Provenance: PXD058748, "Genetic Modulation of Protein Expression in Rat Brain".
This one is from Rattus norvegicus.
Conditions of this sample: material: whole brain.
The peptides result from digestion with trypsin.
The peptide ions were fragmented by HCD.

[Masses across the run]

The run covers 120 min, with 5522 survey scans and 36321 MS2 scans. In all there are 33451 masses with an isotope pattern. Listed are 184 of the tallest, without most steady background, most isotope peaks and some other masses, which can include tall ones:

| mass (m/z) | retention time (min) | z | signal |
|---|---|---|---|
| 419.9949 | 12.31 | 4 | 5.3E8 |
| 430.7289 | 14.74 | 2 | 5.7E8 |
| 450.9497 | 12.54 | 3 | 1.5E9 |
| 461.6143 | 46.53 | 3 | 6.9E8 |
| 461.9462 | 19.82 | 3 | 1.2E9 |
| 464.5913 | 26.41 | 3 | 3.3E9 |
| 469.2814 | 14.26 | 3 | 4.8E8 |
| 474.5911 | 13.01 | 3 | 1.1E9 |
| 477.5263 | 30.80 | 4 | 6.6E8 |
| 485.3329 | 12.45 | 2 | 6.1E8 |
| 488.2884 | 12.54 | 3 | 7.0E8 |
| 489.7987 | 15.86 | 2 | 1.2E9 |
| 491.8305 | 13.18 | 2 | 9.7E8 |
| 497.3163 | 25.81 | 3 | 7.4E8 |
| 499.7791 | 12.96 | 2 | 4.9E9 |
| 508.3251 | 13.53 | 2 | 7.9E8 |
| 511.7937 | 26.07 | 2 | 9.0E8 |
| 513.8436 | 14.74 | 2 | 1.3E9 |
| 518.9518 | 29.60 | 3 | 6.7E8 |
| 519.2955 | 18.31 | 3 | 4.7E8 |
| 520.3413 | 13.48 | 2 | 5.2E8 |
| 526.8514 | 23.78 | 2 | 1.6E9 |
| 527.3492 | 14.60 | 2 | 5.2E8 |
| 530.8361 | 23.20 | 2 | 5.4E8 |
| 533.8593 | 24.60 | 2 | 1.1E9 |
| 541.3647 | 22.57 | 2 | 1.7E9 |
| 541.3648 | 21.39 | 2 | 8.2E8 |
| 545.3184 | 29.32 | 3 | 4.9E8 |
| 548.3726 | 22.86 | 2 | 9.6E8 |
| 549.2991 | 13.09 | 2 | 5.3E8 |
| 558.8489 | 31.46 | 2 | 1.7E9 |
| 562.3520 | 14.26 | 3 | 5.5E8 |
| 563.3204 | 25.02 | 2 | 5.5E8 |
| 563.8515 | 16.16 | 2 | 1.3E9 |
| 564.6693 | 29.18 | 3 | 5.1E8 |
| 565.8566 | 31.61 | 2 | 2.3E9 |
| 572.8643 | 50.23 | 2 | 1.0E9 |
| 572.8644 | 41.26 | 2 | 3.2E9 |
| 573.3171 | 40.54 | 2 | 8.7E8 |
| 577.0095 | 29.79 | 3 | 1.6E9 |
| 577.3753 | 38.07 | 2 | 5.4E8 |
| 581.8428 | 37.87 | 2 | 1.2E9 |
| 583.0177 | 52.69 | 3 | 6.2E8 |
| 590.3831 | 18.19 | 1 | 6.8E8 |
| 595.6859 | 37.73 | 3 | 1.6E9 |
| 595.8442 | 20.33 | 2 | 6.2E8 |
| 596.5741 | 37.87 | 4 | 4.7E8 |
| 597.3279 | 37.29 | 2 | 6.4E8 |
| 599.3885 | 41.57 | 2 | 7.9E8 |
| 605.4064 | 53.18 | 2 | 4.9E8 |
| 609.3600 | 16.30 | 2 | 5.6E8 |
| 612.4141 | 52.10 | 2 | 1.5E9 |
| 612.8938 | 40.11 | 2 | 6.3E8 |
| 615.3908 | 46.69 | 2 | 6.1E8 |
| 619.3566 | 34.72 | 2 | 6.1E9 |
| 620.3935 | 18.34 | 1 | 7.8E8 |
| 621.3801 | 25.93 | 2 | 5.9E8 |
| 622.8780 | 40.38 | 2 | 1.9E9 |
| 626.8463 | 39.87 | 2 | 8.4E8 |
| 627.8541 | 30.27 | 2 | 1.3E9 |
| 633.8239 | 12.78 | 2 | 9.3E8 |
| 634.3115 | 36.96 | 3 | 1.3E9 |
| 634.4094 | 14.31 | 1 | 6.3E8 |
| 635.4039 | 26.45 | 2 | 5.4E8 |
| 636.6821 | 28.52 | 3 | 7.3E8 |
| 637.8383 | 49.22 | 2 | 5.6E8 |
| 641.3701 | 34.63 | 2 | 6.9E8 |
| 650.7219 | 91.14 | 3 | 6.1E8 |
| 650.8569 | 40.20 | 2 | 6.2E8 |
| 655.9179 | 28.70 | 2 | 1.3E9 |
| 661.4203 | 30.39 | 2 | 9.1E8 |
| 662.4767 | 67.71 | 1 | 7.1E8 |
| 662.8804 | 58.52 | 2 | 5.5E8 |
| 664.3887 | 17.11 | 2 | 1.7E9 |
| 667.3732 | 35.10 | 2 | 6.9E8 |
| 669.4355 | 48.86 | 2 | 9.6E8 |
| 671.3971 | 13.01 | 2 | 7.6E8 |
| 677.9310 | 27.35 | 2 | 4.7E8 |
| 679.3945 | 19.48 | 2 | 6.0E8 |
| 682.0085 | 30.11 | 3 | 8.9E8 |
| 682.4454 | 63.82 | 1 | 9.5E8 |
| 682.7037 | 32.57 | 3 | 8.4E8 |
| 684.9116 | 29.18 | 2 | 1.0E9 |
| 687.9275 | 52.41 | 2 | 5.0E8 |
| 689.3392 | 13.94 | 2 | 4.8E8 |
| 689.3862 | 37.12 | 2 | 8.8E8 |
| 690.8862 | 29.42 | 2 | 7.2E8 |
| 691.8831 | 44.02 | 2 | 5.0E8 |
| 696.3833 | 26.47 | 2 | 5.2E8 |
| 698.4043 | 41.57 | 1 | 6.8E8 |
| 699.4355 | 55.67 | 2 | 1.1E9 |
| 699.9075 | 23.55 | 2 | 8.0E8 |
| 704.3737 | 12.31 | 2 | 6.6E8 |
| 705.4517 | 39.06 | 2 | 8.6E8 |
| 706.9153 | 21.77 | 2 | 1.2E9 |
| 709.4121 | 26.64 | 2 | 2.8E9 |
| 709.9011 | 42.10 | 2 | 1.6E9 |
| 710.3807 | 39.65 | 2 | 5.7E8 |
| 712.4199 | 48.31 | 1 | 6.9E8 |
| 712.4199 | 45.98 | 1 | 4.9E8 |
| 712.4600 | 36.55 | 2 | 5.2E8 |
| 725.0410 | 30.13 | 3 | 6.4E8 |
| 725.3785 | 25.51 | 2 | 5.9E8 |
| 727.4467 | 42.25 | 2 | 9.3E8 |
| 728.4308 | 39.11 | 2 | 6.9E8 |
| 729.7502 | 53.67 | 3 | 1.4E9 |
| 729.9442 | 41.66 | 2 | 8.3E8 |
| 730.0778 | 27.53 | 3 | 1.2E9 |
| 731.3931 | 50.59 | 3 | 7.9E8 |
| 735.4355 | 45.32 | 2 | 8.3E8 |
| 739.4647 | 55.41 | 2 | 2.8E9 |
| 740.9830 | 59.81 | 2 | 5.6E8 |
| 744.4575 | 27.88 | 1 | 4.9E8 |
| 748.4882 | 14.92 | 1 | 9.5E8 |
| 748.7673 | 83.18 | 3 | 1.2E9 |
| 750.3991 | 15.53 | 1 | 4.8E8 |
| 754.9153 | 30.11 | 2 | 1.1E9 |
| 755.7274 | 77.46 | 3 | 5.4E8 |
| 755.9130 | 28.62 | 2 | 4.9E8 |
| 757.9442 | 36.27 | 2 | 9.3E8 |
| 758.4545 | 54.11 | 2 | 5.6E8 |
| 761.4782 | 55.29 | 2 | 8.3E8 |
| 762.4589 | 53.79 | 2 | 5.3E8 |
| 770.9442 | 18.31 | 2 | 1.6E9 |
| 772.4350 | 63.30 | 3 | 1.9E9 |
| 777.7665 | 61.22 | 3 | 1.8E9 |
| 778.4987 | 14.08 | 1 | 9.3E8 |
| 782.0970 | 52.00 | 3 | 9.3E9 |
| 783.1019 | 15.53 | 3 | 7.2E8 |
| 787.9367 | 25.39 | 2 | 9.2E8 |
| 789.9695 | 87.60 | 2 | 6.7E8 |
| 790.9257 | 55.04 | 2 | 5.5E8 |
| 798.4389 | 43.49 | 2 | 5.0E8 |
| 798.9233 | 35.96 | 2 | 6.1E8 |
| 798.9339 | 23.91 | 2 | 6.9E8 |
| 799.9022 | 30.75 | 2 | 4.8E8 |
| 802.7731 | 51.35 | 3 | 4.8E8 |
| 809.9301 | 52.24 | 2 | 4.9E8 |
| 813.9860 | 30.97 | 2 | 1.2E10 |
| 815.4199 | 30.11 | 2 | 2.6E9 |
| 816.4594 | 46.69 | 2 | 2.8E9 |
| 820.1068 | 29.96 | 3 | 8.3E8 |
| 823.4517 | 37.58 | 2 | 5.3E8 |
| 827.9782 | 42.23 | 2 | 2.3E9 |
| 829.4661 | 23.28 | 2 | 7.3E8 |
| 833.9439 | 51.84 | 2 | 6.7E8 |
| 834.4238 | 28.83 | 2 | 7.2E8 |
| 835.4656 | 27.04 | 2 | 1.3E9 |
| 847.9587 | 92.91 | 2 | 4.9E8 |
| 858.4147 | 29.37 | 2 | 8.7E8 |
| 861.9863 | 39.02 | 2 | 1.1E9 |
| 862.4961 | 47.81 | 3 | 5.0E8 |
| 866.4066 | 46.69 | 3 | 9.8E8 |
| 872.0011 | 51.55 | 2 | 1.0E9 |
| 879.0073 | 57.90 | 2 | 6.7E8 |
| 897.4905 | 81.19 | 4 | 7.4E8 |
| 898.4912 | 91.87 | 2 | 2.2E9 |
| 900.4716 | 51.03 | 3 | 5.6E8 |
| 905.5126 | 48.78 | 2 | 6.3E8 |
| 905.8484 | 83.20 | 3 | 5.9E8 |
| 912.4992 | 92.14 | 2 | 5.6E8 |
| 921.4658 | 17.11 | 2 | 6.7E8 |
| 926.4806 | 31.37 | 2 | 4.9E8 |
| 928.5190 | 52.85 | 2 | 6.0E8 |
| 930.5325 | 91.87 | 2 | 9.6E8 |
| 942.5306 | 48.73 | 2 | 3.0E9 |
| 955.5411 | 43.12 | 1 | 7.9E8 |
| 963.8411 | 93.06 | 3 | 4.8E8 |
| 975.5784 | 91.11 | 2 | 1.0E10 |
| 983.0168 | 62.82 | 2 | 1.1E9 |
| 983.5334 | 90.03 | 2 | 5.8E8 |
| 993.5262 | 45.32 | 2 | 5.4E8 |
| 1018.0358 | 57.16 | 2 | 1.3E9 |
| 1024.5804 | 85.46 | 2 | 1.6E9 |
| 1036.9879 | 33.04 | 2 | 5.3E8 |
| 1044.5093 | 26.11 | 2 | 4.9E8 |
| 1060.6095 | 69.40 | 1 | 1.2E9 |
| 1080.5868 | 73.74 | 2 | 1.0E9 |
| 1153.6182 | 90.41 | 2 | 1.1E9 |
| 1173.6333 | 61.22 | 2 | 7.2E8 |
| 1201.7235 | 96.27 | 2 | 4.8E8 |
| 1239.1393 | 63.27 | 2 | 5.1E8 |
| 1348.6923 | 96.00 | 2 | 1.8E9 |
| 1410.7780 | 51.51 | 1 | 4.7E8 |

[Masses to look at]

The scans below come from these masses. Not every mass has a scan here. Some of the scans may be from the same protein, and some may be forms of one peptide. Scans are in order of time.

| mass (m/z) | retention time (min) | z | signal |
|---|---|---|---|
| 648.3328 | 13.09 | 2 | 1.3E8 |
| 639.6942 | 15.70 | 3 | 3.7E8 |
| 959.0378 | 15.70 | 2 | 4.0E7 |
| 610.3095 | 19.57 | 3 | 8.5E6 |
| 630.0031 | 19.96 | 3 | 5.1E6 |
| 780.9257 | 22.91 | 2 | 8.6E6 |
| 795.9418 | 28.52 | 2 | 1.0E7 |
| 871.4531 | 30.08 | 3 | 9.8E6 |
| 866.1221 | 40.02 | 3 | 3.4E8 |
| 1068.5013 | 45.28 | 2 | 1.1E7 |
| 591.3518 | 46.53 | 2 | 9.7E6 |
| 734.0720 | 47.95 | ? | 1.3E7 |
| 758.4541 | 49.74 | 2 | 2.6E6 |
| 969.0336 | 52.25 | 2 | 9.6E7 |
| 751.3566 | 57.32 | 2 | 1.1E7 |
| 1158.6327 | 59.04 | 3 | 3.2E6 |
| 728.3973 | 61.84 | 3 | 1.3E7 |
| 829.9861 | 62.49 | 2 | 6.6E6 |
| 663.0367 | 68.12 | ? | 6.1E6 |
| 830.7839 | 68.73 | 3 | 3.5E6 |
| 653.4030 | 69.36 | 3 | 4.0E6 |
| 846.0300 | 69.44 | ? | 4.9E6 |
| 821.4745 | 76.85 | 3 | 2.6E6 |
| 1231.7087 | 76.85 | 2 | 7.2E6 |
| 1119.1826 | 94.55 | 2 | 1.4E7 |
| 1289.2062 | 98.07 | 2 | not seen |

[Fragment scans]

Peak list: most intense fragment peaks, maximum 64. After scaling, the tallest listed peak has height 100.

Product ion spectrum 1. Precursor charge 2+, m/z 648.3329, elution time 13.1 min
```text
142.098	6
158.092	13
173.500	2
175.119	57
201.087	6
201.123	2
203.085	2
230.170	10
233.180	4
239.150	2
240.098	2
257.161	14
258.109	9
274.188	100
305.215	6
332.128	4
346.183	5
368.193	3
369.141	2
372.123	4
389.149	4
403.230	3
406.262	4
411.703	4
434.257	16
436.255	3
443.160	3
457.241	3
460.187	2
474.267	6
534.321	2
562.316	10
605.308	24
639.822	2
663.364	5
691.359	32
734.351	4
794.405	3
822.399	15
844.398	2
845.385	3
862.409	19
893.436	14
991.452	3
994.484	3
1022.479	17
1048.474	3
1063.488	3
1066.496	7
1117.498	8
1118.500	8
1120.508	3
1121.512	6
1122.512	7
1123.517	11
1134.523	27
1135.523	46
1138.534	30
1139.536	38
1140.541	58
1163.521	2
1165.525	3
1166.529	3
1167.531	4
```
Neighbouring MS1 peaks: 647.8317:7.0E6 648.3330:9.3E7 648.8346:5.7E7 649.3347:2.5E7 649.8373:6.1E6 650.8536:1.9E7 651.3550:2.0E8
Matched peaks: {"175.119": "y1 +R", "274.188": "y2 +V", "403.230": "y3 +E", "474.267": "y4 +A", "605.308": "y5 +M", "734.351": "y6 +E", "862.409": "y7 +Q", "434.257": "b1 +(tmtpro)-E", "562.316": "b2 +Q", "691.359": "b3 +E", "822.399": "b4 +M", "893.436": "b5 +A", "1022.479": "b6 +E", "158.092": "y1-NH3", "257.161": "y2-NH3", "457.241": "y4-NH3", "844.398": "y7-H2O", "845.385": "y7-NH3", "406.262": "a1", "534.321": "a2", "663.364": "a3", "794.405": "a4", "994.484": "a6", "639.822": "prec-NH3(2+)", "201.087": "int AE", "203.085": "int MA", "240.098": "int QE-H2O", "258.109": "int QE", "332.128": "int EMA", "389.149": "int QEM", "460.187": "int QEMA", "305.215": "cleaved tag"}
Proposed peptide: (tmtpro)-EQEMAEVR
How sure: 99%

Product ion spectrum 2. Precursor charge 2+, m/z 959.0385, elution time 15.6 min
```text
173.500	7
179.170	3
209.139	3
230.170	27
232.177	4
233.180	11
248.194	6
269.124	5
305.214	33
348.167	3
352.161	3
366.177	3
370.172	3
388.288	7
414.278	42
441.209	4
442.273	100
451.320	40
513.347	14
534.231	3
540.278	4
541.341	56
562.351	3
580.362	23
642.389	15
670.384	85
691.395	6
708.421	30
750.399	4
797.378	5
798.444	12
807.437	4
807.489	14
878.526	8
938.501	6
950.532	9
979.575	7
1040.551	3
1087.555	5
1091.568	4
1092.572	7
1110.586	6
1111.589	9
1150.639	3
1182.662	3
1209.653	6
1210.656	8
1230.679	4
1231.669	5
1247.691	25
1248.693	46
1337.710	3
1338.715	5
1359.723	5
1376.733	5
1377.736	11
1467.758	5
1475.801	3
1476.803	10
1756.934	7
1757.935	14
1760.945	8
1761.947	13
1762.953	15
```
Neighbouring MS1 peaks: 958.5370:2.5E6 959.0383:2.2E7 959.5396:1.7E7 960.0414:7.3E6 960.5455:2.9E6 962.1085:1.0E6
Matched peaks: {"451.320": "y1 +K(tmtpro)", "580.362": "y2 +E", "708.421": "y3 +Q", "807.489": "y4 +V", "878.526": "y5 +A", "979.575": "y6 +T", "1150.639": "y8 +GN", "1247.691": "y9 +P", "1376.733": "y10 +E", "1475.801": "y11 +V", "442.273": "b1 +(tmtpro)-H", "541.341": "b2 +V", "670.384": "b3 +E", "938.501": "b6 +PGN", "1110.586": "b8 +TA", "1209.653": "b9 +V", "1337.710": "b10 +Q", "562.351": "y2-H2O", "691.395": "y3-NH3", "1092.572": "b8-H2O", "414.278": "a1", "513.347": "a2", "642.389": "a3", "950.532": "prec-NH3(2+)", "269.124": "int PGN", "370.172": "int PGNT", "441.209": "int PGNTA", "540.278": "int PGNTAV", "305.214": "cleaved tag", "1210.656": "b9+i", "1338.715": "b10+i"}
Proposed peptide: (tmtpro)-HVEPGNTAVQEK(tmtpro)
How sure: 99%

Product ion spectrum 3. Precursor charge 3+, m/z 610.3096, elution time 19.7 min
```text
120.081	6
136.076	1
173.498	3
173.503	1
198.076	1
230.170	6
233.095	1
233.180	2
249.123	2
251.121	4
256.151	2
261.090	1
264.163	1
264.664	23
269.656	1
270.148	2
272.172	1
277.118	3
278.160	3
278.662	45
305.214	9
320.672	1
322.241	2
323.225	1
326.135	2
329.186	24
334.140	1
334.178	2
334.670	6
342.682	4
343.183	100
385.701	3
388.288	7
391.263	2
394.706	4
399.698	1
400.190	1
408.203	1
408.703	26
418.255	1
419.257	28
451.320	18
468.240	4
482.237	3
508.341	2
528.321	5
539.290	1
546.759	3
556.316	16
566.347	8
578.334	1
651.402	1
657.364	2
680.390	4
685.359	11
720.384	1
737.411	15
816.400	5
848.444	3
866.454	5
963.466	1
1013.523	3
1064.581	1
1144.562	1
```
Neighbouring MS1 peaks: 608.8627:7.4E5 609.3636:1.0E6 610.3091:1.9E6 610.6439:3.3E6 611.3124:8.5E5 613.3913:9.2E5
Matched peaks: {"451.320": "y1 +K(tmtpro)", "566.347": "y2 +D", "680.390": "y3 +N", "737.411": "y4 +G", "866.454": "y5 +E", "1013.523": "y6 +F", "1144.562": "y7 +M", "419.257": "b1 +(tmtpro)-N", "556.316": "b2 +H", "278.662": "b2(2+)", "685.359": "b3 +E", "343.183": "b3(2+)", "816.400": "b4 +M", "408.703": "b4(2+)", "963.466": "b5 +F", "482.237": "b5(2+)", "546.759": "b6(2+) +E", "720.384": "y4-NH3", "848.444": "y5-H2O", "539.290": "b2-NH3", "269.656": "b2-H2O(2+)", "270.148": "b2-NH3(2+)", "334.178": "b3-H2O(2+)", "334.670": "b3-NH3(2+)", "399.698": "b4-H2O(2+)", "400.190": "b4-NH3(2+)", "391.263": "a1", "528.321": "a2", "657.364": "a3", "233.095": "int EM-CO", "249.123": "int FE-CO", "261.090": "int EM", "277.118": "int FE", "334.140": "int FEG", "120.081": "F immonium", "305.214": "cleaved tag"}
Proposed peptide: (tmtpro)-NHEMFEGNDK(tmtpro)
How sure: 99%

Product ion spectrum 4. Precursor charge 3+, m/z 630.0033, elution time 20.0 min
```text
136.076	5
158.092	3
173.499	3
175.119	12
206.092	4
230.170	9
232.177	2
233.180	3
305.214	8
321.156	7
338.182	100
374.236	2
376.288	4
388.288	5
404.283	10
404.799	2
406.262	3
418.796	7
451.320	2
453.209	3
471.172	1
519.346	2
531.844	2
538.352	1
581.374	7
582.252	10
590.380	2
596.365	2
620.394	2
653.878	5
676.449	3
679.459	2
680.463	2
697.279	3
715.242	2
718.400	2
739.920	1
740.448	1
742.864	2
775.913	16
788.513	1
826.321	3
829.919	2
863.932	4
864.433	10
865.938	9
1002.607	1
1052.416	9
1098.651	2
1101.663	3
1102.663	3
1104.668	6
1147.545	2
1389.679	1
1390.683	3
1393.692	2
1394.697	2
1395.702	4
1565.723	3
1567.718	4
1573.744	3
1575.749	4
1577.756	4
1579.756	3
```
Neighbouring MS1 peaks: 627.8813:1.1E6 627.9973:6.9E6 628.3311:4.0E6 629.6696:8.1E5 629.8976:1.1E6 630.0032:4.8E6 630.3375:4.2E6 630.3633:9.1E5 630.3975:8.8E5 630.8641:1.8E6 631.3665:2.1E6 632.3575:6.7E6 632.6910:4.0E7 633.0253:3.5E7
Matched peaks: {"175.119": "y1 +R", "338.182": "y2 +Y", "453.209": "y3 +D", "582.252": "y4 +E", "697.279": "y5 +D", "826.321": "y6 +E", "1052.416": "y8 +PE", "742.864": "y9(2+) +K(tmtpro)", "404.283": "b1 +(tmtpro)-V", "418.796": "b2(2+) +K(tmtpro)", "531.844": "b4(2+) +PE", "596.365": "b5(2+) +E", "653.878": "b6(2+) +D", "718.400": "b7(2+) +E", "775.913": "b8(2+) +D", "158.092": "y1-NH3", "321.156": "y2-NH3", "376.288": "a1", "471.172": "int PEED", "715.242": "int PEEDED", "136.076": "Y immonium", "305.214": "cleaved tag"}
Proposed peptide: (tmtpro)-VK(tmtpro)PEEDEDYR
How sure: 99%

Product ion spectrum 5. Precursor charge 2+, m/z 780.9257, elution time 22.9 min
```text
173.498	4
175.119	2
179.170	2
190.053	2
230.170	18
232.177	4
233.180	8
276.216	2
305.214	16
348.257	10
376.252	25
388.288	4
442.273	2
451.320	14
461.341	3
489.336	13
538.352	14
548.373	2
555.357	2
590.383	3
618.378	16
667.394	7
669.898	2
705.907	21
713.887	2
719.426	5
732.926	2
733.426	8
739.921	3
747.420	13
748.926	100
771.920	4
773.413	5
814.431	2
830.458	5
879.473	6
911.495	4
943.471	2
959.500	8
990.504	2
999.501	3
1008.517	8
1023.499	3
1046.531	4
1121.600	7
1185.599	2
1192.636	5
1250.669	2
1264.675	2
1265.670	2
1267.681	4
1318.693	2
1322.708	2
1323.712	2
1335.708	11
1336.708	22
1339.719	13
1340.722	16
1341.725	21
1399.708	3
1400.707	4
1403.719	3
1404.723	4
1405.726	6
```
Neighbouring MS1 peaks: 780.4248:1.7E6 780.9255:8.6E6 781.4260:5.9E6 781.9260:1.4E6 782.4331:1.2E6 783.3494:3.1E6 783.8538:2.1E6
Matched peaks: {"451.320": "y1 +K(tmtpro)", "538.352": "y2 +S", "667.394": "y3 +E", "814.431": "y4 +M(ox)", "943.471": "y5 +E", "1185.599": "y7 +LE", "376.252": "b1 +(tmtpro)-A", "489.336": "b2 +L", "618.378": "b3 +E", "747.420": "b4 +E", "1023.499": "b6 +M(ox)E", "879.473": "y5-CH4SO", "1008.517": "y6-CH4SO", "1121.600": "y7-CH4SO", "830.458": "b5-CH4SO", "959.500": "b6-CH4SO", "1046.531": "b7-CH4SO", "348.257": "a1", "461.341": "a2", "590.383": "a3", "719.426": "a4", "748.926": "prec-CH4SO(2+)", "771.920": "prec-H2O(2+)", "305.214": "cleaved tag"}
Proposed peptide: (tmtpro)-ALEEM(ox)ESK(tmtpro)
How sure: 99%

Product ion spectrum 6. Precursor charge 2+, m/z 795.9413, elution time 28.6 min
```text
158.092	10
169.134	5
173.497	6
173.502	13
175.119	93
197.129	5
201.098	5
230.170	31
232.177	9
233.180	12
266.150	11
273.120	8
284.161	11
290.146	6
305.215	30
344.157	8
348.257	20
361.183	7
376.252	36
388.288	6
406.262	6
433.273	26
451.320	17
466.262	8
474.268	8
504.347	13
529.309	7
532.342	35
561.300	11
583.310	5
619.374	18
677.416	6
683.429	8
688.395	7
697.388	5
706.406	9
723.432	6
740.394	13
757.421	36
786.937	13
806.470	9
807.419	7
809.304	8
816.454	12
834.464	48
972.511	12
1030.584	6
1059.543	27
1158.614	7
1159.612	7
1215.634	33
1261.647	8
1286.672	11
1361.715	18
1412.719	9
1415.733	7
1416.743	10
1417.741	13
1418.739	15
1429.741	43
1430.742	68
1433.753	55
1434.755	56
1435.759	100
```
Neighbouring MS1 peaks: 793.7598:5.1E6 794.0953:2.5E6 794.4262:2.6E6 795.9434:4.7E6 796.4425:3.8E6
Matched peaks: {"175.119": "y1 +R", "290.146": "y2 +D", "361.183": "y3 +A", "474.268": "y4 +L", "561.300": "y5 +S", "757.421": "y7 +PV", "972.511": "y9 +SQ", "1059.543": "y10 +S", "1158.614": "y11 +V", "1215.634": "y12 +G", "376.252": "b1 +(tmtpro)-A", "433.273": "b2 +G", "532.342": "b3 +V", "619.374": "b4 +S", "706.406": "b5 +S", "834.464": "b6 +Q", "1030.584": "b8 +PV", "158.092": "y1-NH3", "273.120": "y2-NH3", "344.157": "y3-NH3", "740.394": "y7-NH3", "688.395": "b5-H2O", "816.454": "b6-H2O", "348.257": "a1", "504.347": "a3", "806.470": "a6", "786.937": "prec-H2O(2+)", "169.134": "int PV-CO", "197.129": "int PV", "266.150": "int PVS-H2O", "284.161": "int PVS", "583.310": "int PVSLAD", "305.215": "cleaved tag", "1159.612": "y11+i"}
Proposed peptide: (tmtpro)-AGVSSQPVSLADR
How sure: 99%

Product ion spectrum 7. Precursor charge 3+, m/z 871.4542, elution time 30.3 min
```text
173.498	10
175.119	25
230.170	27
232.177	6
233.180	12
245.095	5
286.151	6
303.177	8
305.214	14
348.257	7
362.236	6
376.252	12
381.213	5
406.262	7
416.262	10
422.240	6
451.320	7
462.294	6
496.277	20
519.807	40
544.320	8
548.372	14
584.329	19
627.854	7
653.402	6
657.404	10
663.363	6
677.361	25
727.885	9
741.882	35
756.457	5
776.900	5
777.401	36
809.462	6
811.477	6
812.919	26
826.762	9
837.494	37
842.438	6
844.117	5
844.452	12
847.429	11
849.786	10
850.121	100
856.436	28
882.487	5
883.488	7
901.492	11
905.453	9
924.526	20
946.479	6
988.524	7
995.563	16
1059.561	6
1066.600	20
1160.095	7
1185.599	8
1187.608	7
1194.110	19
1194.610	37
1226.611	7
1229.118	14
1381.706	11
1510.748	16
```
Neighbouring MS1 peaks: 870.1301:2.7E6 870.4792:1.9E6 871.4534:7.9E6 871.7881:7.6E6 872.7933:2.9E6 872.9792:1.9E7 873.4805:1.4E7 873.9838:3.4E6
Matched peaks: {"175.119": "y1 +R", "303.177": "y2 +Q", "416.262": "y3 +I", "544.320": "y4 +Q", "657.404": "y5 +L", "901.492": "y7 +PM(ox)", "988.524": "y8 +S", "1059.561": "y9 +A", "362.236": "b1 +(tmtpro)-G", "462.294": "b3(2+) +K(tmtpro)E", "519.807": "b4(2+) +D", "584.329": "b5(2+) +E", "677.361": "b7(2+) +GE", "741.882": "b8(2+) +E", "777.401": "b9(2+) +A", "812.919": "b10(2+) +A", "856.436": "b11(2+) +S", "286.151": "y2-NH3", "837.494": "y7-CH4SO", "924.526": "y8-CH4SO", "995.563": "y9-CH4SO", "1066.600": "y10-CH4SO", "1381.706": "y13-CH4SO", "1510.748": "y14-CH4SO", "847.429": "b11-H2O(2+)", "850.121": "prec-CH4SO(3+)", "305.214": "cleaved tag"}
Proposed peptide: (tmtpro)-GK(tmtpro)EDEGEEAASPM(ox)LQIQR
How sure: 99%

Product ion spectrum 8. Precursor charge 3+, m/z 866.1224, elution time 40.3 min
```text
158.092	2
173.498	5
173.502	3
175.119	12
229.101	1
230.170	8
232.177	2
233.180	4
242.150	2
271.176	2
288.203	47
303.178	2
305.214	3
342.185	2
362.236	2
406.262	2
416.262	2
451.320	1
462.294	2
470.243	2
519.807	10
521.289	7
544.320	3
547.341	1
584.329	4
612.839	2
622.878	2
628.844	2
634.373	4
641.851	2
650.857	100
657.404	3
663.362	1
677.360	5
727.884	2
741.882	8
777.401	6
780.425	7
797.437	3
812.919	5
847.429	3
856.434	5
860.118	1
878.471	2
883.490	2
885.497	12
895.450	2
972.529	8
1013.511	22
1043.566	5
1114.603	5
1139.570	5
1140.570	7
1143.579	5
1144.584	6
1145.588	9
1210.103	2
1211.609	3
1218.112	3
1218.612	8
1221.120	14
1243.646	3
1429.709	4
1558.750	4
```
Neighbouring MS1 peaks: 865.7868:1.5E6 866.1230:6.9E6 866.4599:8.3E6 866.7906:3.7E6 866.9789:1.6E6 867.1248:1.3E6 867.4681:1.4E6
Compared with scan 7, this peptide measures about 16.00 Da lighter. Shared peaks include that scan's b9(2+), b10(2+), b11(2+), y1, y2, y3, y4 and y5. Shifted by that mass: that scan's y7 to 885.497, y8 to 972.529, y9 to 1043.566.
Matched peaks: {"175.119": "y1 +R", "303.178": "y2 +Q", "416.262": "y3 +I", "544.320": "y4 +Q", "657.404": "y5 +L", "885.497": "y7 +PM", "972.529": "y8 +S", "1043.566": "y9 +A", "1114.603": "y10 +A", "1243.646": "y11 +E", "1429.709": "y13 +GE", "1558.750": "y14 +E", "362.236": "b1 +(tmtpro)-G", "462.294": "b3(2+) +K(tmtpro)E", "519.807": "b4(2+) +D", "584.329": "b5(2+) +E", "612.839": "b6(2+) +G", "677.360": "b7(2+) +E", "741.882": "b8(2+) +E", "777.401": "b9(2+) +A", "812.919": "b10(2+) +A", "856.434": "b11(2+) +S", "158.092": "y1-NH3", "847.429": "b11-H2O(2+)", "860.118": "prec-H2O(3+)", "342.185": "int PML", "470.243": "int PMLQ", "305.214": "cleaved tag"}
Proposed peptide: (tmtpro)-GK(tmtpro)EDEGEEAASPMLQIQR
How sure: 99%

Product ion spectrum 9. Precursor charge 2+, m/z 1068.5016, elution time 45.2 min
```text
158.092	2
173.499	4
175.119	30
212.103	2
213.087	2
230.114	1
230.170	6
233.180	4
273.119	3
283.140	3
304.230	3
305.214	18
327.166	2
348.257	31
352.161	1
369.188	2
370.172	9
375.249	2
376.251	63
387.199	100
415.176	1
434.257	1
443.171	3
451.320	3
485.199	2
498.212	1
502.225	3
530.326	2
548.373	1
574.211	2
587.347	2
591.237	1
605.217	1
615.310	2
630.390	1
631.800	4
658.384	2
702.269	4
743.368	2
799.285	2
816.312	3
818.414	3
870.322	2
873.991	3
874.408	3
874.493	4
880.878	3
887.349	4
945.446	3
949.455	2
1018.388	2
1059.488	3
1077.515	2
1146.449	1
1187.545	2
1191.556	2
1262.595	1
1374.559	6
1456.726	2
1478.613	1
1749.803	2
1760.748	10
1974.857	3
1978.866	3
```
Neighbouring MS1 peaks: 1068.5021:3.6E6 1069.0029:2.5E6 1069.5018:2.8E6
Matched peaks: {"175.119": "y1 +R", "387.199": "y3 +PD", "502.225": "y4 +D", "615.310": "y5 +L", "743.368": "y6 +Q", "874.408": "y7 +M", "945.446": "y8 +A", "1059.488": "y9 +N", "1187.545": "y10 +Q", "1478.613": "y12 +C(cam)M", "1760.748": "y16", "880.878": "y16(2+)", "376.251": "b1 +(tmtpro)-A", "530.326": "b3 +PG", "587.347": "b4 +G", "658.384": "b5 +A", "818.414": "b6 +C(cam)", "949.455": "b7 +M", "1077.515": "b8 +Q", "1191.556": "b9 +N", "1262.595": "b10 +A", "1749.803": "b14", "158.092": "y1-NH3", "273.119": "y2-NH3", "369.188": "y3-H2O", "370.172": "y3-NH3", "485.199": "y4-NH3", "348.257": "a1", "630.390": "a5", "212.103": "int PGG", "213.087": "int DP", "283.140": "int PGGA", "443.171": "int PGGAC(cam)", "574.211": "int PGGAC(cam)M", "305.214": "cleaved tag"}
Proposed peptide: (tmtpro)-APGGAC(cam)MQNAMQLDPDR
How sure: 99%

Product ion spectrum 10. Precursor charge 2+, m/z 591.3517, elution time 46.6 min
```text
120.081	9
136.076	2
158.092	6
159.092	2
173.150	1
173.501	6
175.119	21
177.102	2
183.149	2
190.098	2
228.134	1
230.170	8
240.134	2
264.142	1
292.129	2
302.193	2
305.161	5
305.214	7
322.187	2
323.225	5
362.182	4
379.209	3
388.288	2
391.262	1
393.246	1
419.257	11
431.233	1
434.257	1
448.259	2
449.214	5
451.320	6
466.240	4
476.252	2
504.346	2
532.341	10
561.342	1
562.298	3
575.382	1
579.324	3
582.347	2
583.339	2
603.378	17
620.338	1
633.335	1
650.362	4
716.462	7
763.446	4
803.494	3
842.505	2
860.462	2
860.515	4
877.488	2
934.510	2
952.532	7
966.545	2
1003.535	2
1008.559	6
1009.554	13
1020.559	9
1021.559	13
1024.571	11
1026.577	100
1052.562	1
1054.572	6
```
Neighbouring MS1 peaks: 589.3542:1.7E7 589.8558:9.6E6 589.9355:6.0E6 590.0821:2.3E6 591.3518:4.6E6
Matched peaks: {"175.119": "y1 +R", "322.187": "y2 +F", "379.209": "y3 +G", "466.240": "y4 +S", "579.324": "y5 +L", "650.362": "y6 +A", "763.446": "y7 +L", "419.257": "b1 +(tmtpro)-N", "532.341": "b2 +L", "603.378": "b3 +A", "716.462": "b4 +L", "803.494": "b5 +S", "860.515": "b6 +G", "158.092": "y1-NH3", "305.161": "y2-NH3", "362.182": "y3-NH3", "449.214": "y4-NH3", "562.298": "y5-NH3", "633.335": "y6-NH3", "842.505": "b6-H2O", "391.262": "a1", "504.346": "a2", "575.382": "a3", "582.347": "prec-H2O(2+)", "292.129": "int SGF", "120.081": "F immonium", "305.214": "cleaved tag"}
Proposed peptide: (tmtpro)-NLALSGFR
How sure: 99%

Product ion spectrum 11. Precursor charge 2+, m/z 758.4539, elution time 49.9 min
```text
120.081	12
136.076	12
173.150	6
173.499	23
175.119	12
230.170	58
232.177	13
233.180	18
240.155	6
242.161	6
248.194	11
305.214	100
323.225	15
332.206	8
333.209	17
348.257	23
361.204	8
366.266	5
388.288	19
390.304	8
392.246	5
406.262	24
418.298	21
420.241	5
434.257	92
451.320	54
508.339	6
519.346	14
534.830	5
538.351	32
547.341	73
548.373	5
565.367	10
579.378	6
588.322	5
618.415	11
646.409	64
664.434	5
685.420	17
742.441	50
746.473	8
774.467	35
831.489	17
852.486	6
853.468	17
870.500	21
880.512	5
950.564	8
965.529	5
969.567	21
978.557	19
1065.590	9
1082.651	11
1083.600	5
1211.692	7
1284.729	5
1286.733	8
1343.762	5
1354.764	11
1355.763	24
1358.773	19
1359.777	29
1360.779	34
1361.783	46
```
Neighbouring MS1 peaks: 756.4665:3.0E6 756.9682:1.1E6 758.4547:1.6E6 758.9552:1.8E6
Matched peaks: {"451.320": "y1 +K(tmtpro)", "538.351": "y2 +S", "685.420": "y3 +F", "742.441": "y4 +G", "870.500": "y5 +Q", "969.567": "y6 +V", "1082.651": "y7 +L", "434.257": "b1 +(tmtpro)-E", "547.341": "b2 +L", "646.409": "b3 +V", "774.467": "b4 +Q", "831.489": "b5 +G", "978.557": "b6 +F", "1065.590": "b7 +S", "852.486": "y5-H2O", "853.468": "y5-NH3", "406.262": "a1", "519.346": "a2", "618.415": "a3", "746.473": "a4", "950.564": "a6", "120.081": "F immonium", "305.214": "cleaved tag"}
Proposed peptide: (tmtpro)-ELVQGFSK(tmtpro)
How sure: 99%

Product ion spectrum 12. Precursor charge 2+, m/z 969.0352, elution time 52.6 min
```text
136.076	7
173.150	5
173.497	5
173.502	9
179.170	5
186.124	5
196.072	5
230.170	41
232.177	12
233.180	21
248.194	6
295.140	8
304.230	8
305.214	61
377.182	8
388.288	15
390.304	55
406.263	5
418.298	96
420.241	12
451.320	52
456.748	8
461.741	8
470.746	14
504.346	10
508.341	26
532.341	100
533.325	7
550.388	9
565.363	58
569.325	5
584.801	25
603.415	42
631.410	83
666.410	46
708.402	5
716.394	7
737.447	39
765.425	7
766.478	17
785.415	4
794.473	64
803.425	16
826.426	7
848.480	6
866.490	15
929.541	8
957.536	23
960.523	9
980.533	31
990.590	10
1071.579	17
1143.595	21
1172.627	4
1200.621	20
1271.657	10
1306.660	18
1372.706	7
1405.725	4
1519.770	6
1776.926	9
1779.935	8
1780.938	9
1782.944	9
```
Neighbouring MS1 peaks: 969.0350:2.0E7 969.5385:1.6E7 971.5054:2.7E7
Matched peaks: {"451.320": "y1 +K(tmtpro)", "508.341": "y2 +G", "565.363": "y3 +G", "666.410": "y4 +T", "737.447": "y5 +A", "866.490": "y6 +E", "980.533": "y7 +N", "1143.595": "y8 +Y", "1306.660": "y9 +Y", "1405.725": "y10 +V", "1519.770": "y11 +N", "418.298": "b1 +(tmtpro)-I", "532.341": "b2 +N", "631.410": "b3 +V", "794.473": "b4 +Y", "957.536": "b5 +Y", "1071.579": "b6 +N", "1200.621": "b7 +E", "1271.657": "b8 +A", "1372.706": "b9 +T", "848.480": "y6-H2O", "390.304": "a1", "504.346": "a2", "603.415": "a3", "766.478": "a4", "929.541": "a5", "1172.627": "a7", "960.523": "prec-NH3(2+)", "377.182": "int NVY", "136.076": "Y immonium", "305.214": "cleaved tag"}
Proposed peptide: (tmtpro)-INVYYNEATGGK(tmtpro)
How sure: 99%

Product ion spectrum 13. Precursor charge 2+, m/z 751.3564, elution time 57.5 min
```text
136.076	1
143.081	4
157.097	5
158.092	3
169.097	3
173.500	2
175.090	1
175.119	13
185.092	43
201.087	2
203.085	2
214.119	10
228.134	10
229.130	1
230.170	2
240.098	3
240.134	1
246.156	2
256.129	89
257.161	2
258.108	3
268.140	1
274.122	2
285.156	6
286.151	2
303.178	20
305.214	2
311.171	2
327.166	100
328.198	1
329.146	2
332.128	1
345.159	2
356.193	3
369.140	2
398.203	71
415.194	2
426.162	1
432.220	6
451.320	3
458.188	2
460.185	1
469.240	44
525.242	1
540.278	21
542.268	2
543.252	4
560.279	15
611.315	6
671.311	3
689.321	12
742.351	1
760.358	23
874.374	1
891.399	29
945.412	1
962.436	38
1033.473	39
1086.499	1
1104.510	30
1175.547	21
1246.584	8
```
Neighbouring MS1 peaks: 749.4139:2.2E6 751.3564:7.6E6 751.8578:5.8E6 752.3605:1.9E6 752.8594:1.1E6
Matched peaks: {"175.119": "y1 +R", "246.156": "y2 +A", "303.178": "y3 +G", "432.220": "y4 +E", "560.279": "y5 +Q", "689.321": "y6 +E", "760.358": "y7 +A", "891.399": "y8 +M", "962.436": "y9 +A", "1033.473": "y10 +A", "1104.510": "y11 +A", "1175.547": "y12 +A", "1246.584": "y13 +A", "185.092": "b2 +(ac)-AA", "256.129": "b3 +A", "327.166": "b4 +A", "398.203": "b5 +A", "469.240": "b6 +A", "540.278": "b7 +A", "611.315": "b8 +A", "742.351": "b9 +M", "158.092": "y1-NH3", "229.130": "y2-NH3", "286.151": "y3-NH3", "415.194": "y4-NH3", "542.268": "y5-H2O", "543.252": "y5-NH3", "671.311": "y6-H2O", "874.374": "y8-NH3", "945.412": "y9-NH3", "1086.499": "y11-H2O", "157.097": "a2", "228.134": "a3", "143.081": "int AA", "175.090": "int AM-CO", "201.087": "int AE", "203.085": "int AM", "214.119": "int AAA", "240.098": "int EQ-H2O", "258.108": "int EQ", "274.122": "int AAM", "285.156": "int AAAA", "329.146": "int AEQ", "332.128": "int MAE", "345.159": "int AAAM", "458.188": "int AEQE", "460.185": "int MAEQ"}
Proposed peptide: (ac)-AAAAAAAAMAEQEGAR
How sure: 99%

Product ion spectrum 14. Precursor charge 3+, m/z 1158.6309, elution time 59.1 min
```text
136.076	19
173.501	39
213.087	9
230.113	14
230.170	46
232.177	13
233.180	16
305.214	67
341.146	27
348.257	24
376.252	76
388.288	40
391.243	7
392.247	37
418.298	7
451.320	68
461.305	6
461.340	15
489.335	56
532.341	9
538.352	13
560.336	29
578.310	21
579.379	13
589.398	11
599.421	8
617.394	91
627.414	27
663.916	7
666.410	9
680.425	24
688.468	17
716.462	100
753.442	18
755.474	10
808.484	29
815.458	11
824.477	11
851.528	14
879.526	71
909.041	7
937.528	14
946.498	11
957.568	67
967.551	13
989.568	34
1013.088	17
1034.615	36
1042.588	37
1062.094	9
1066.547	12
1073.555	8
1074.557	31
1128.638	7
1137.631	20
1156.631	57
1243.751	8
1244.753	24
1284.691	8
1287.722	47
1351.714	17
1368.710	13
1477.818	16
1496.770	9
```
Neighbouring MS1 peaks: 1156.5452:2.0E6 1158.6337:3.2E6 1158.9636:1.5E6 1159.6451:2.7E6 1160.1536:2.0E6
Matched peaks: {"451.320": "y1 +K(tmtpro)", "579.379": "y2 +Q", "680.425": "y3 +T", "808.484": "y5 +GA", "937.528": "y6 +E", "1351.714": "y10", "989.568": "y13(2+) +PPK(tmtpro)", "376.252": "b1 +(tmtpro)-A", "489.335": "b2 +I", "617.394": "b3 +Q", "716.462": "b4 +V", "879.526": "b5 +Y", "1042.588": "b6 +Y", "1156.631": "b7 +N", "1368.710": "b9 +PD", "1496.770": "b10 +Q", "1062.094": "b13(2+) +PPK(tmtpro)", "1287.722": "y10-CH4SO", "957.568": "y13-CH4SO(2+)", "348.257": "a1", "461.340": "a2", "589.398": "a3", "688.468": "a4", "851.528": "a5", "1128.638": "a7", "213.087": "int PD", "230.113": "int TQ", "341.146": "int PDQ", "627.414": "int PPK(tmtpro)", "755.474": "int QPPK(tmtpro)", "967.551": "int PDQPPK(tmtpro)", "136.076": "Y immonium", "305.214": "cleaved tag"}
Proposed peptide: (tmtpro)-AIQVYYNPDQPPK(tmtpro)PGM(ox)IEGATQK(tmtpro)
How sure: 98%

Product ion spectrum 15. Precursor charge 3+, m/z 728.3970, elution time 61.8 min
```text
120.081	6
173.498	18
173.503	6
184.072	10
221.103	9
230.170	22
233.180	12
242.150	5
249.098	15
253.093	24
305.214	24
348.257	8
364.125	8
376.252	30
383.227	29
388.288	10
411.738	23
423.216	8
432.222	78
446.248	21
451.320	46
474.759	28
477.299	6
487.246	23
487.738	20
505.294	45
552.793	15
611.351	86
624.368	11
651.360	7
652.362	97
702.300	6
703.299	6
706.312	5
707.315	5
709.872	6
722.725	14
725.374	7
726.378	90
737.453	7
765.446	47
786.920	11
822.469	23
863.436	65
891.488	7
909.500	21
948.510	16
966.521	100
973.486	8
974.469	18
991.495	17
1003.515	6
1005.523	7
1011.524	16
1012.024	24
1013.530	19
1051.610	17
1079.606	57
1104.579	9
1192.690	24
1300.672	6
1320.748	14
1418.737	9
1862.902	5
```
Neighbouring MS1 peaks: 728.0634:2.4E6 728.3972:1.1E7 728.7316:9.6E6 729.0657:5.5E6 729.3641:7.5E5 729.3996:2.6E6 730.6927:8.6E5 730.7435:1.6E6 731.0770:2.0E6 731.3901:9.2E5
Matched peaks: {"451.320": "y1 +K(tmtpro)", "611.351": "y2 +C(cam)", "726.378": "y3 +D", "863.436": "y4 +H", "432.222": "y4(2+)", "991.495": "y5 +Q", "1104.579": "y6 +L", "552.793": "y6(2+)", "1418.737": "y10", "709.872": "y10(2+)", "376.252": "b1 +(tmtpro)-A", "505.294": "b2 +E", "652.362": "b3 +F", "765.446": "b4 +L", "822.469": "b5 +G", "909.500": "b6 +S", "966.521": "b7 +G", "1079.606": "b8 +L", "1192.690": "b9 +L", "1320.748": "b10 +Q", "786.920": "b12(2+) +HD", "423.216": "y4-H2O(2+)", "973.486": "y5-H2O", "974.469": "y5-NH3", "487.246": "y5-H2O(2+)", "487.738": "y5-NH3(2+)", "891.488": "b6-H2O", "948.510": "b7-H2O", "348.257": "a1", "477.299": "a2", "624.368": "a3", "737.453": "a4", "1051.610": "a8", "722.725": "prec-NH3(3+)", "242.150": "int LQ", "253.093": "int HD", "120.081": "F immonium", "305.214": "cleaved tag"}
Proposed peptide: (tmtpro)-AEFLGSGLLQHDC(cam)K(tmtpro)
How sure: 99%

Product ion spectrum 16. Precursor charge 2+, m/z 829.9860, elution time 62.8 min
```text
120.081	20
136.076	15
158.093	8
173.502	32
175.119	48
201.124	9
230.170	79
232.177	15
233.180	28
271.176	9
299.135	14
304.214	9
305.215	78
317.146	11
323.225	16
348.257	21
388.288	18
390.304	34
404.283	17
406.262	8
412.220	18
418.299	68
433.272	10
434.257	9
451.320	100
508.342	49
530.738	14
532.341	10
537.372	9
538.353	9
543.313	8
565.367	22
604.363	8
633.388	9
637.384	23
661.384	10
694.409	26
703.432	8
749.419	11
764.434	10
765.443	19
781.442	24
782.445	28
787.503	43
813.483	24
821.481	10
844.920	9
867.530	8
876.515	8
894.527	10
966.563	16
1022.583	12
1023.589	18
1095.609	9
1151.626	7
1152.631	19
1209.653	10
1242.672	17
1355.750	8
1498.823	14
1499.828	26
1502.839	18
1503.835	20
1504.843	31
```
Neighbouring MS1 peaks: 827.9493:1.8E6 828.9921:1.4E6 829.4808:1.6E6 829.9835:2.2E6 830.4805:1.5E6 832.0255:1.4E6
Matched peaks: {"451.320": "y1 +K(tmtpro)", "508.342": "y2 +G", "637.384": "y3 +E", "765.443": "y4 +Q", "418.299": "b1 +(tmtpro)-L", "565.367": "b2 +F", "694.409": "b3 +E", "781.442": "b4 +S", "894.527": "b5 +I", "1022.583": "b6 +Q", "1151.626": "b7 +E", "876.515": "b5-H2O", "390.304": "a1", "537.372": "a2", "120.081": "F immonium", "305.215": "cleaved tag"}
Proposed peptide: (tmtpro)-LFESIQEGK(tmtpro)
How sure: 99%

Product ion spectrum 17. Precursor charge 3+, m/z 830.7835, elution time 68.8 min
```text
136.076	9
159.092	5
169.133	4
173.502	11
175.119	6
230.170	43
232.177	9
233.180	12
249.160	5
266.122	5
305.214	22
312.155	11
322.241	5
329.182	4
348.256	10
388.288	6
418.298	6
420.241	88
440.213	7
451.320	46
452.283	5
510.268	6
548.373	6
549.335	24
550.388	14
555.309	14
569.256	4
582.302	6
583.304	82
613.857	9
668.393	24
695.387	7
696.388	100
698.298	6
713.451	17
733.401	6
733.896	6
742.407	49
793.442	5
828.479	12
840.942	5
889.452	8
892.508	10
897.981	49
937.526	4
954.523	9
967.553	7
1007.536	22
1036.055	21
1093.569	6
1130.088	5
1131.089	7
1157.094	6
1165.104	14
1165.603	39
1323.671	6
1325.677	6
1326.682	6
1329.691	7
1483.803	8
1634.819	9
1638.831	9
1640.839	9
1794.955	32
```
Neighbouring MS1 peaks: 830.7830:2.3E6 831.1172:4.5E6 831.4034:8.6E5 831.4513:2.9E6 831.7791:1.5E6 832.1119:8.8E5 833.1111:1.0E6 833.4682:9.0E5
Matched peaks: {"451.320": "y1 +K(tmtpro)", "550.388": "y2 +V", "713.451": "y3 +Y", "828.479": "y4 +D", "549.335": "y6(2+) +LR", "613.857": "y7(2+) +E", "1483.803": "y9 +QE", "742.407": "y9(2+)", "1794.955": "y12 +PVD", "897.981": "y12(2+)", "954.523": "y13(2+) +I", "1036.055": "y14(2+) +Y", "420.241": "b1 +(tmtpro)-D", "583.304": "b2 +Y", "696.388": "b3 +I", "793.442": "b4 +P", "892.508": "b5 +V", "1007.536": "b6 +D", "889.452": "b12(2+)", "967.553": "y5-NH3", "733.401": "y9-H2O(2+)", "733.896": "y9-NH3(2+)", "840.942": "y11-NH3(2+)", "555.309": "a2", "668.393": "a3", "312.155": "int PVD", "440.213": "int PVDQ", "569.256": "int PVDQE", "698.298": "int PVDQEE", "136.076": "Y immonium", "305.214": "cleaved tag"}
Proposed peptide: (tmtpro)-DYIPVDQEELRDYVK(tmtpro)
How sure: 99%

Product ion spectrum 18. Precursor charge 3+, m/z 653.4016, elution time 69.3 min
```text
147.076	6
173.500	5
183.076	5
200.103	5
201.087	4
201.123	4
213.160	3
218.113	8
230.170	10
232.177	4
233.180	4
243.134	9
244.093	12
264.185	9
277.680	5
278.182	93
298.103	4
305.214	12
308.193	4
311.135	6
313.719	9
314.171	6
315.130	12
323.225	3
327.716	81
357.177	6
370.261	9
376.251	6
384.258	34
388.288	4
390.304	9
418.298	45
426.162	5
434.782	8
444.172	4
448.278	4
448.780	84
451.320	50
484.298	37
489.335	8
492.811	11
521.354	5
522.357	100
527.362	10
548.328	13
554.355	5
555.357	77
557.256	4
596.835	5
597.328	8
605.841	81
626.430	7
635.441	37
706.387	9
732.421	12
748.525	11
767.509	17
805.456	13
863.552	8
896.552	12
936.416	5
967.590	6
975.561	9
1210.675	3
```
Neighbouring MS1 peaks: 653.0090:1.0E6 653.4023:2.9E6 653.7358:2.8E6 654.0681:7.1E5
Matched peaks: {"451.320": "y1 +K(tmtpro)", "522.357": "y2 +A", "635.441": "y3 +I", "748.525": "y4 +L", "863.552": "y5 +D", "418.298": "b1 +(tmtpro)-I", "555.357": "b2 +H", "278.182": "b2(2+)", "327.716": "b3(2+) +V", "767.509": "b4 +L", "384.258": "b4(2+)", "896.552": "b5 +E", "448.780": "b5(2+)", "967.590": "b6 +A", "484.298": "b6(2+)", "548.328": "b7(2+) +Q", "1210.675": "b8 +D", "605.841": "b8(2+)", "596.835": "b8-H2O(2+)", "597.328": "b8-NH3(2+)", "390.304": "a1", "527.362": "a2", "626.430": "a3", "183.076": "int EA-H2O", "200.103": "int AQ", "201.087": "int EA", "213.160": "int VL", "243.134": "int LE", "244.093": "int QD", "314.171": "int LEA", "315.130": "int AQD", "357.177": "int QDL", "444.172": "int EAQD", "305.214": "cleaved tag"}
Proposed peptide: (tmtpro)-IHVLEAQDLIAK(tmtpro)
How sure: 99%

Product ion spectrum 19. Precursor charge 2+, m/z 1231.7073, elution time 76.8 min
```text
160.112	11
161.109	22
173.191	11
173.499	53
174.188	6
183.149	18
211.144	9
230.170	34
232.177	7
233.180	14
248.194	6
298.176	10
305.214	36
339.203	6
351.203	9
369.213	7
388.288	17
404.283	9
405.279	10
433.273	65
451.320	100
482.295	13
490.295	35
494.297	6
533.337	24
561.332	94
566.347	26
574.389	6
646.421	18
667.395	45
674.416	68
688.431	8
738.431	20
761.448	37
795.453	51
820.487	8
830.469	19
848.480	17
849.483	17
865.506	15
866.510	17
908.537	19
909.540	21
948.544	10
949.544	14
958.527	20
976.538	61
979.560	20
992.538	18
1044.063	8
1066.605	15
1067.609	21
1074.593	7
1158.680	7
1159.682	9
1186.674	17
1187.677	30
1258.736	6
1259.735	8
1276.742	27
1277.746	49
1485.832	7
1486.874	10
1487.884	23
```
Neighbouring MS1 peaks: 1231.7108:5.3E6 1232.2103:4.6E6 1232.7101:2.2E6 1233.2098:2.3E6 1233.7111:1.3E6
Matched peaks: {"451.320": "y1 +K(tmtpro)", "566.347": "y2 +D", "667.395": "y3 +T", "738.431": "y4 +A", "795.453": "y5 +G", "908.537": "y6 +L", "1066.605": "y8 +SA", "1276.742": "y10 +PL", "1486.874": "y12 +PL", "433.273": "b1 +(tmtpro)-Q", "490.295": "b2 +G", "561.332": "b3 +A", "674.416": "b4 +I", "761.448": "b5 +S", "848.480": "b6 +S", "976.538": "b7 +Q", "1186.674": "b9 +PL", "1258.736": "y10-H2O", "830.469": "b6-H2O", "958.527": "b7-H2O", "405.279": "a1", "533.337": "a3", "646.421": "a4", "820.487": "a6", "948.544": "a7", "1158.680": "a9", "183.149": "int PL-CO", "211.144": "int PL", "298.176": "int PLS", "339.203": "int QPL", "369.213": "int PLSA", "482.295": "int PLSAL", "305.214": "cleaved tag", "849.483": "b6+i", "909.540": "y6+i", "1159.682": "a9+i", "1259.735": "y10-H2O+i"}
Proposed peptide: (tmtpro)-QGAISSQPLPLSALGATDK(tmtpro)
How sure: 99%

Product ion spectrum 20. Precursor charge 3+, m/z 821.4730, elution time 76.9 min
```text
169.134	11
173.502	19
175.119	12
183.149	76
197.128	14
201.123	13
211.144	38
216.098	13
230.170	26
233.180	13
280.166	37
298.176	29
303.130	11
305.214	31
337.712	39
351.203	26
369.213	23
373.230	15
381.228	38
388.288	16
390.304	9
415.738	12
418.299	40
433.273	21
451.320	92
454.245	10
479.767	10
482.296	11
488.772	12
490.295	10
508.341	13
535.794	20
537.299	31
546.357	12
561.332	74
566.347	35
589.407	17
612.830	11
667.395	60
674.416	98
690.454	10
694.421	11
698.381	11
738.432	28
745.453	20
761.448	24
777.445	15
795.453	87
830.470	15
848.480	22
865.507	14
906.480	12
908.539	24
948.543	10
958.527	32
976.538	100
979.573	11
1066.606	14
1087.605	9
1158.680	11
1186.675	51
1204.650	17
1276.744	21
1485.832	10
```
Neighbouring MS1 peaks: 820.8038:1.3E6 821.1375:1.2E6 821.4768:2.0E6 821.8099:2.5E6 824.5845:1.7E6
The same neutral mass as scan 19, at another charge and at about the same time. Shared peaks include that scan's y1, y2, y3, y4, y5, y6, y8 and y10.
Matched peaks: {"451.320": "y1 +K(tmtpro)", "566.347": "y2 +D", "667.395": "y3 +T", "738.432": "y4 +A", "795.453": "y5 +G", "908.539": "y6 +L", "979.573": "y7 +A", "1066.606": "y8 +S", "1276.744": "y10 +PL", "433.273": "b1 +(tmtpro)-Q", "490.295": "b2 +G", "561.332": "b3 +A", "674.416": "b4 +I", "761.448": "b5 +S", "848.480": "b6 +S", "976.538": "b7 +Q", "1186.675": "b9 +PL", "777.445": "y5-H2O", "830.470": "b6-H2O", "958.527": "b7-H2O", "948.543": "a7", "1158.680": "a9", "183.149": "int PL-CO", "201.123": "int IS", "211.144": "int PL", "216.098": "int SQ", "280.166": "int PLS-H2O", "298.176": "int PLS", "303.130": "int SSQ", "369.213": "int PLSA", "482.296": "int PLSAL", "305.214": "cleaved tag"}
Proposed peptide: (tmtpro)-QGAISSQPLPLSALGATDK(tmtpro)
How sure: 99%

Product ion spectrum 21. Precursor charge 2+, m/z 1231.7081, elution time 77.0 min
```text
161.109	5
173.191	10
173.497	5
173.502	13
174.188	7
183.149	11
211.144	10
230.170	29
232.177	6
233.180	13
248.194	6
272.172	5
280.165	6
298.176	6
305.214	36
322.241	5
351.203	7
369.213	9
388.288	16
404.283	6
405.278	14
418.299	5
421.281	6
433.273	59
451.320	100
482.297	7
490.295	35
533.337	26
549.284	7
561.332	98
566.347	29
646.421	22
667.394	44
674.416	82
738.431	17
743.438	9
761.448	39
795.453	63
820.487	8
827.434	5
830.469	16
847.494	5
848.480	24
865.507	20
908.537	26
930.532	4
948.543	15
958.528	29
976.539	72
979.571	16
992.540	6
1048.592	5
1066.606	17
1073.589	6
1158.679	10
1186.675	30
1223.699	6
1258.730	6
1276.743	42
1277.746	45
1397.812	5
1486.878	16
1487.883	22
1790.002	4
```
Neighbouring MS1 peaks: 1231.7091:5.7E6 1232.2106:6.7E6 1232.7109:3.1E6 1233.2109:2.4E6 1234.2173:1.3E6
The same precursor as scan 19 and at about the same time. Recurring here: that scan's y2, y3, y4, y5, y6, y8, y10 and y12.
Matched peaks: {"451.320": "y1 +K(tmtpro)", "566.347": "y2 +D", "667.394": "y3 +T", "738.431": "y4 +A", "795.453": "y5 +G", "908.537": "y6 +L", "979.571": "y7 +A", "1066.606": "y8 +S", "1276.743": "y10 +PL", "1486.878": "y12 +PL", "433.273": "b1 +(tmtpro)-Q", "490.295": "b2 +G", "561.332": "b3 +A", "674.416": "b4 +I", "761.448": "b5 +S", "848.480": "b6 +S", "976.539": "b7 +Q", "1073.589": "b8 +P", "1186.675": "b9 +L", "1048.592": "y8-H2O", "1258.730": "y10-H2O", "743.438": "b5-H2O", "830.469": "b6-H2O", "958.528": "b7-H2O", "405.278": "a1", "533.337": "a3", "646.421": "a4", "820.487": "a6", "948.543": "a7", "1158.679": "a9", "183.149": "int PL-CO", "211.144": "int PL", "280.165": "int PLS-H2O", "298.176": "int PLS", "369.213": "int PLSA", "421.281": "int PLPL", "482.297": "int PLSAL", "305.214": "cleaved tag", "1277.746": "y10+i", "1487.883": "y12+i"}
Proposed peptide: (tmtpro)-QGAISSQPLPLSALGATDK(tmtpro)
How sure: 99%

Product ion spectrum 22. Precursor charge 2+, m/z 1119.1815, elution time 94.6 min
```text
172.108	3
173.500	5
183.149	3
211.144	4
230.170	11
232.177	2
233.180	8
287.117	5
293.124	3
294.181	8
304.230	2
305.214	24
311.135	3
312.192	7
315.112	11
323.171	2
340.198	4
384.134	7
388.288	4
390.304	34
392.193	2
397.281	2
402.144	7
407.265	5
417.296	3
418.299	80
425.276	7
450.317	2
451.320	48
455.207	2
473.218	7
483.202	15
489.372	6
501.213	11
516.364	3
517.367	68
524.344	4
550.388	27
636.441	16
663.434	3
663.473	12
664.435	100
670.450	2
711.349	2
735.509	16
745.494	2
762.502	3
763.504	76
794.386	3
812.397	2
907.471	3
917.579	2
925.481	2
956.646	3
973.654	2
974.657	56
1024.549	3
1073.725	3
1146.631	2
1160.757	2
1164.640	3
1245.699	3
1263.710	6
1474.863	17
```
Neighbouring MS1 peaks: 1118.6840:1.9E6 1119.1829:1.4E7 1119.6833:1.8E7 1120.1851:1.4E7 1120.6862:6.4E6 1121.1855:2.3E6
Matched peaks: {"451.320": "y1 +K(tmtpro)", "550.388": "y2 +V", "663.473": "y3 +I", "974.657": "y6 +PLT", "1073.725": "y7 +V", "1160.757": "y8 +S", "1474.863": "y11 +PGC(cam)", "418.299": "b1 +(tmtpro)-I", "517.367": "b2 +V", "664.435": "b3 +F", "763.504": "b4 +V", "917.579": "b6 +PG", "1164.640": "b8 +C(cam)S", "1263.710": "b9 +V", "956.646": "y6-H2O", "745.494": "b4-H2O", "1146.631": "b8-H2O", "1245.699": "b9-H2O", "390.304": "a1", "489.372": "a2", "636.441": "a3", "735.509": "a4", "183.149": "int PL-CO", "211.144": "int PL", "294.181": "int PLT-H2O", "312.192": "int PLT", "315.112": "int PGC(cam)", "402.144": "int PGC(cam)S", "425.276": "int PLTI", "501.213": "int PGC(cam)SV", "524.344": "int PLTIV", "305.214": "cleaved tag"}
Proposed peptide: (tmtpro)-IVFVPGC(cam)SVPLTIVK(tmtpro)
How sure: 99%

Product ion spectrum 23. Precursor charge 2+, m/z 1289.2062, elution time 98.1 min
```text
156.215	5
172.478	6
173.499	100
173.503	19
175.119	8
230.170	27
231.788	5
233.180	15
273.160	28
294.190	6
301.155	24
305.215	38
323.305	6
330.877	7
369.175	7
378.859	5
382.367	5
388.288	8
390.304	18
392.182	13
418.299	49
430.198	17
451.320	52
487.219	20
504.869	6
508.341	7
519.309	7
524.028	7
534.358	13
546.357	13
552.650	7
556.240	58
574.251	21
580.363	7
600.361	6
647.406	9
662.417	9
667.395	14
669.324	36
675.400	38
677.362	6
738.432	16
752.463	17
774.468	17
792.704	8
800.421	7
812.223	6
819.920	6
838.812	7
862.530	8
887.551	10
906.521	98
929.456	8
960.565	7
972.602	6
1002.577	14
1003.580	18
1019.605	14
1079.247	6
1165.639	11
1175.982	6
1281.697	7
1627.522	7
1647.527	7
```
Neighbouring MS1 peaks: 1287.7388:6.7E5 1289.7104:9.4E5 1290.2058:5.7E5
Matched peaks: {"451.320": "y1 +K(tmtpro)", "418.299": "b1 +(tmtpro)-L", "546.357": "b2 +Q", "675.400": "b3 +E", "774.468": "b4 +V", "887.551": "b5 +L", "1002.577": "b6 +D", "1165.639": "b7 +Y", "534.358": "y2-CH4SO", "662.417": "y3-CH4SO", "862.530": "y5-CH4SO", "390.304": "a1", "647.406": "a3", "392.182": "int LDY", "305.215": "cleaved tag", "1003.580": "b6+i"}
Proposed peptide: (tmtpro)-LQEVLDYLTNSASLQM(ox)K(tmtpro)
How sure: 99%

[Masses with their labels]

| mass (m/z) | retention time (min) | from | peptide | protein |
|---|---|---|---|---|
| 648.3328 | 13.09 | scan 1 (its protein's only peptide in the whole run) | (tmtpro)-EQEMAEVR | Lmnb2 (rests on one peptide) |
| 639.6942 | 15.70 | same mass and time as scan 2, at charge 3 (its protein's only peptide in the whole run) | (tmtpro)-HVEPGNTAVQEK(tmtpro) | Hagh (rests on one peptide) |
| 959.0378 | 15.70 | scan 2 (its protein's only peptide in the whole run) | (tmtpro)-HVEPGNTAVQEK(tmtpro) | Hagh (rests on one peptide) |
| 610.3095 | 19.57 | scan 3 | (tmtpro)-NHEMFEGNDK(tmtpro) | Gria4 |
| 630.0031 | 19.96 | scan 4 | (tmtpro)-VK(tmtpro)PEEDEDYR | Zfp512 |
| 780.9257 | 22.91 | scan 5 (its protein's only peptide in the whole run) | (tmtpro)-ALEEM(ox)ESK(tmtpro) | Rnf14 (rests on one peptide) |
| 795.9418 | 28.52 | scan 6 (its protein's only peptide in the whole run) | (tmtpro)-AGVSSQPVSLADR | Elapor1 (rests on one peptide) |
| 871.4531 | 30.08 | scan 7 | (tmtpro)-GK(tmtpro)EDEGEEAASPM(ox)LQIQR | Dync1h1 |
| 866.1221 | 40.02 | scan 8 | (tmtpro)-GK(tmtpro)EDEGEEAASPMLQIQR | Dync1h1 |
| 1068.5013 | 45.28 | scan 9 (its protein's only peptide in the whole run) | (tmtpro)-APGGAC(cam)MQNAMQLDPDR | Adprh (rests on one peptide) |
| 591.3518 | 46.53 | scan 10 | (tmtpro)-NLALSGFR | Uba3 |
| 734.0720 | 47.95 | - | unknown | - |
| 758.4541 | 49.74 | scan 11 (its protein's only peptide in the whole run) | (tmtpro)-ELVQGFSK(tmtpro) | Ahsa2 (rests on one peptide) |
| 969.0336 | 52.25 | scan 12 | (tmtpro)-INVYYNEATGGK(tmtpro) | Tubb4b |
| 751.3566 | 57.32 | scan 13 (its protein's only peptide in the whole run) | (ac)-AAAAAAAAMAEQEGAR | Get4 (rests on one peptide) |
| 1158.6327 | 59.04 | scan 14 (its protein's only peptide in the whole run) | (tmtpro)-AIQVYYNPDQPPK(tmtpro)PGM(ox)IEGATQK(tmtpro) | Fgg (rests on one peptide) |
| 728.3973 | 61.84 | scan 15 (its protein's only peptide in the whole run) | (tmtpro)-AEFLGSGLLQHDC(cam)K(tmtpro) | Acsl6 (or a close relative) (rests on one peptide) |
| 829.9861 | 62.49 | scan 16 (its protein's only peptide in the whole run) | (tmtpro)-LFESIQEGK(tmtpro) | Mknk2 (or a close relative) (rests on one peptide) |
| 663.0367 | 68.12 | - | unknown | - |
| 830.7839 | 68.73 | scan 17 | (tmtpro)-DYIPVDQEELRDYVK(tmtpro) | Dync1h1 |
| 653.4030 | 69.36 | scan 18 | (tmtpro)-IHVLEAQDLIAK(tmtpro) | Esyt1 |
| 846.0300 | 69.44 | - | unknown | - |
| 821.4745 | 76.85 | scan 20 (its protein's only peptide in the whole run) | (tmtpro)-QGAISSQPLPLSALGATDK(tmtpro) | Ppp1r13b (rests on one peptide) |
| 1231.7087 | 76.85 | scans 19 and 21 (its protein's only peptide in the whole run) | (tmtpro)-QGAISSQPLPLSALGATDK(tmtpro) | Ppp1r13b (rests on one peptide) |
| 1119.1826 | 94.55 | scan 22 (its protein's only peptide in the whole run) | (tmtpro)-IVFVPGC(cam)SVPLTIVK(tmtpro) | Rars1 (rests on one peptide) |
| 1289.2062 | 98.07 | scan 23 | (tmtpro)-LQEVLDYLTNSASLQM(ox)K(tmtpro) | Uba3 |

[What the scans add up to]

- Scans 7, 8 and 17: 2 peptides of Cytoplasmic dynein 1 heavy chain 1 (Dync1h1, P38650). These scans cover residues 2398-2415 and 2878-2892 of its 4644 residues.
- Scans 10 and 23: 2 peptides of NEDD8-activating enzyme E1 catalytic subunit (Uba3, Q99MI7). These scans cover residues 87-94 and 382-398 of its 462 residues.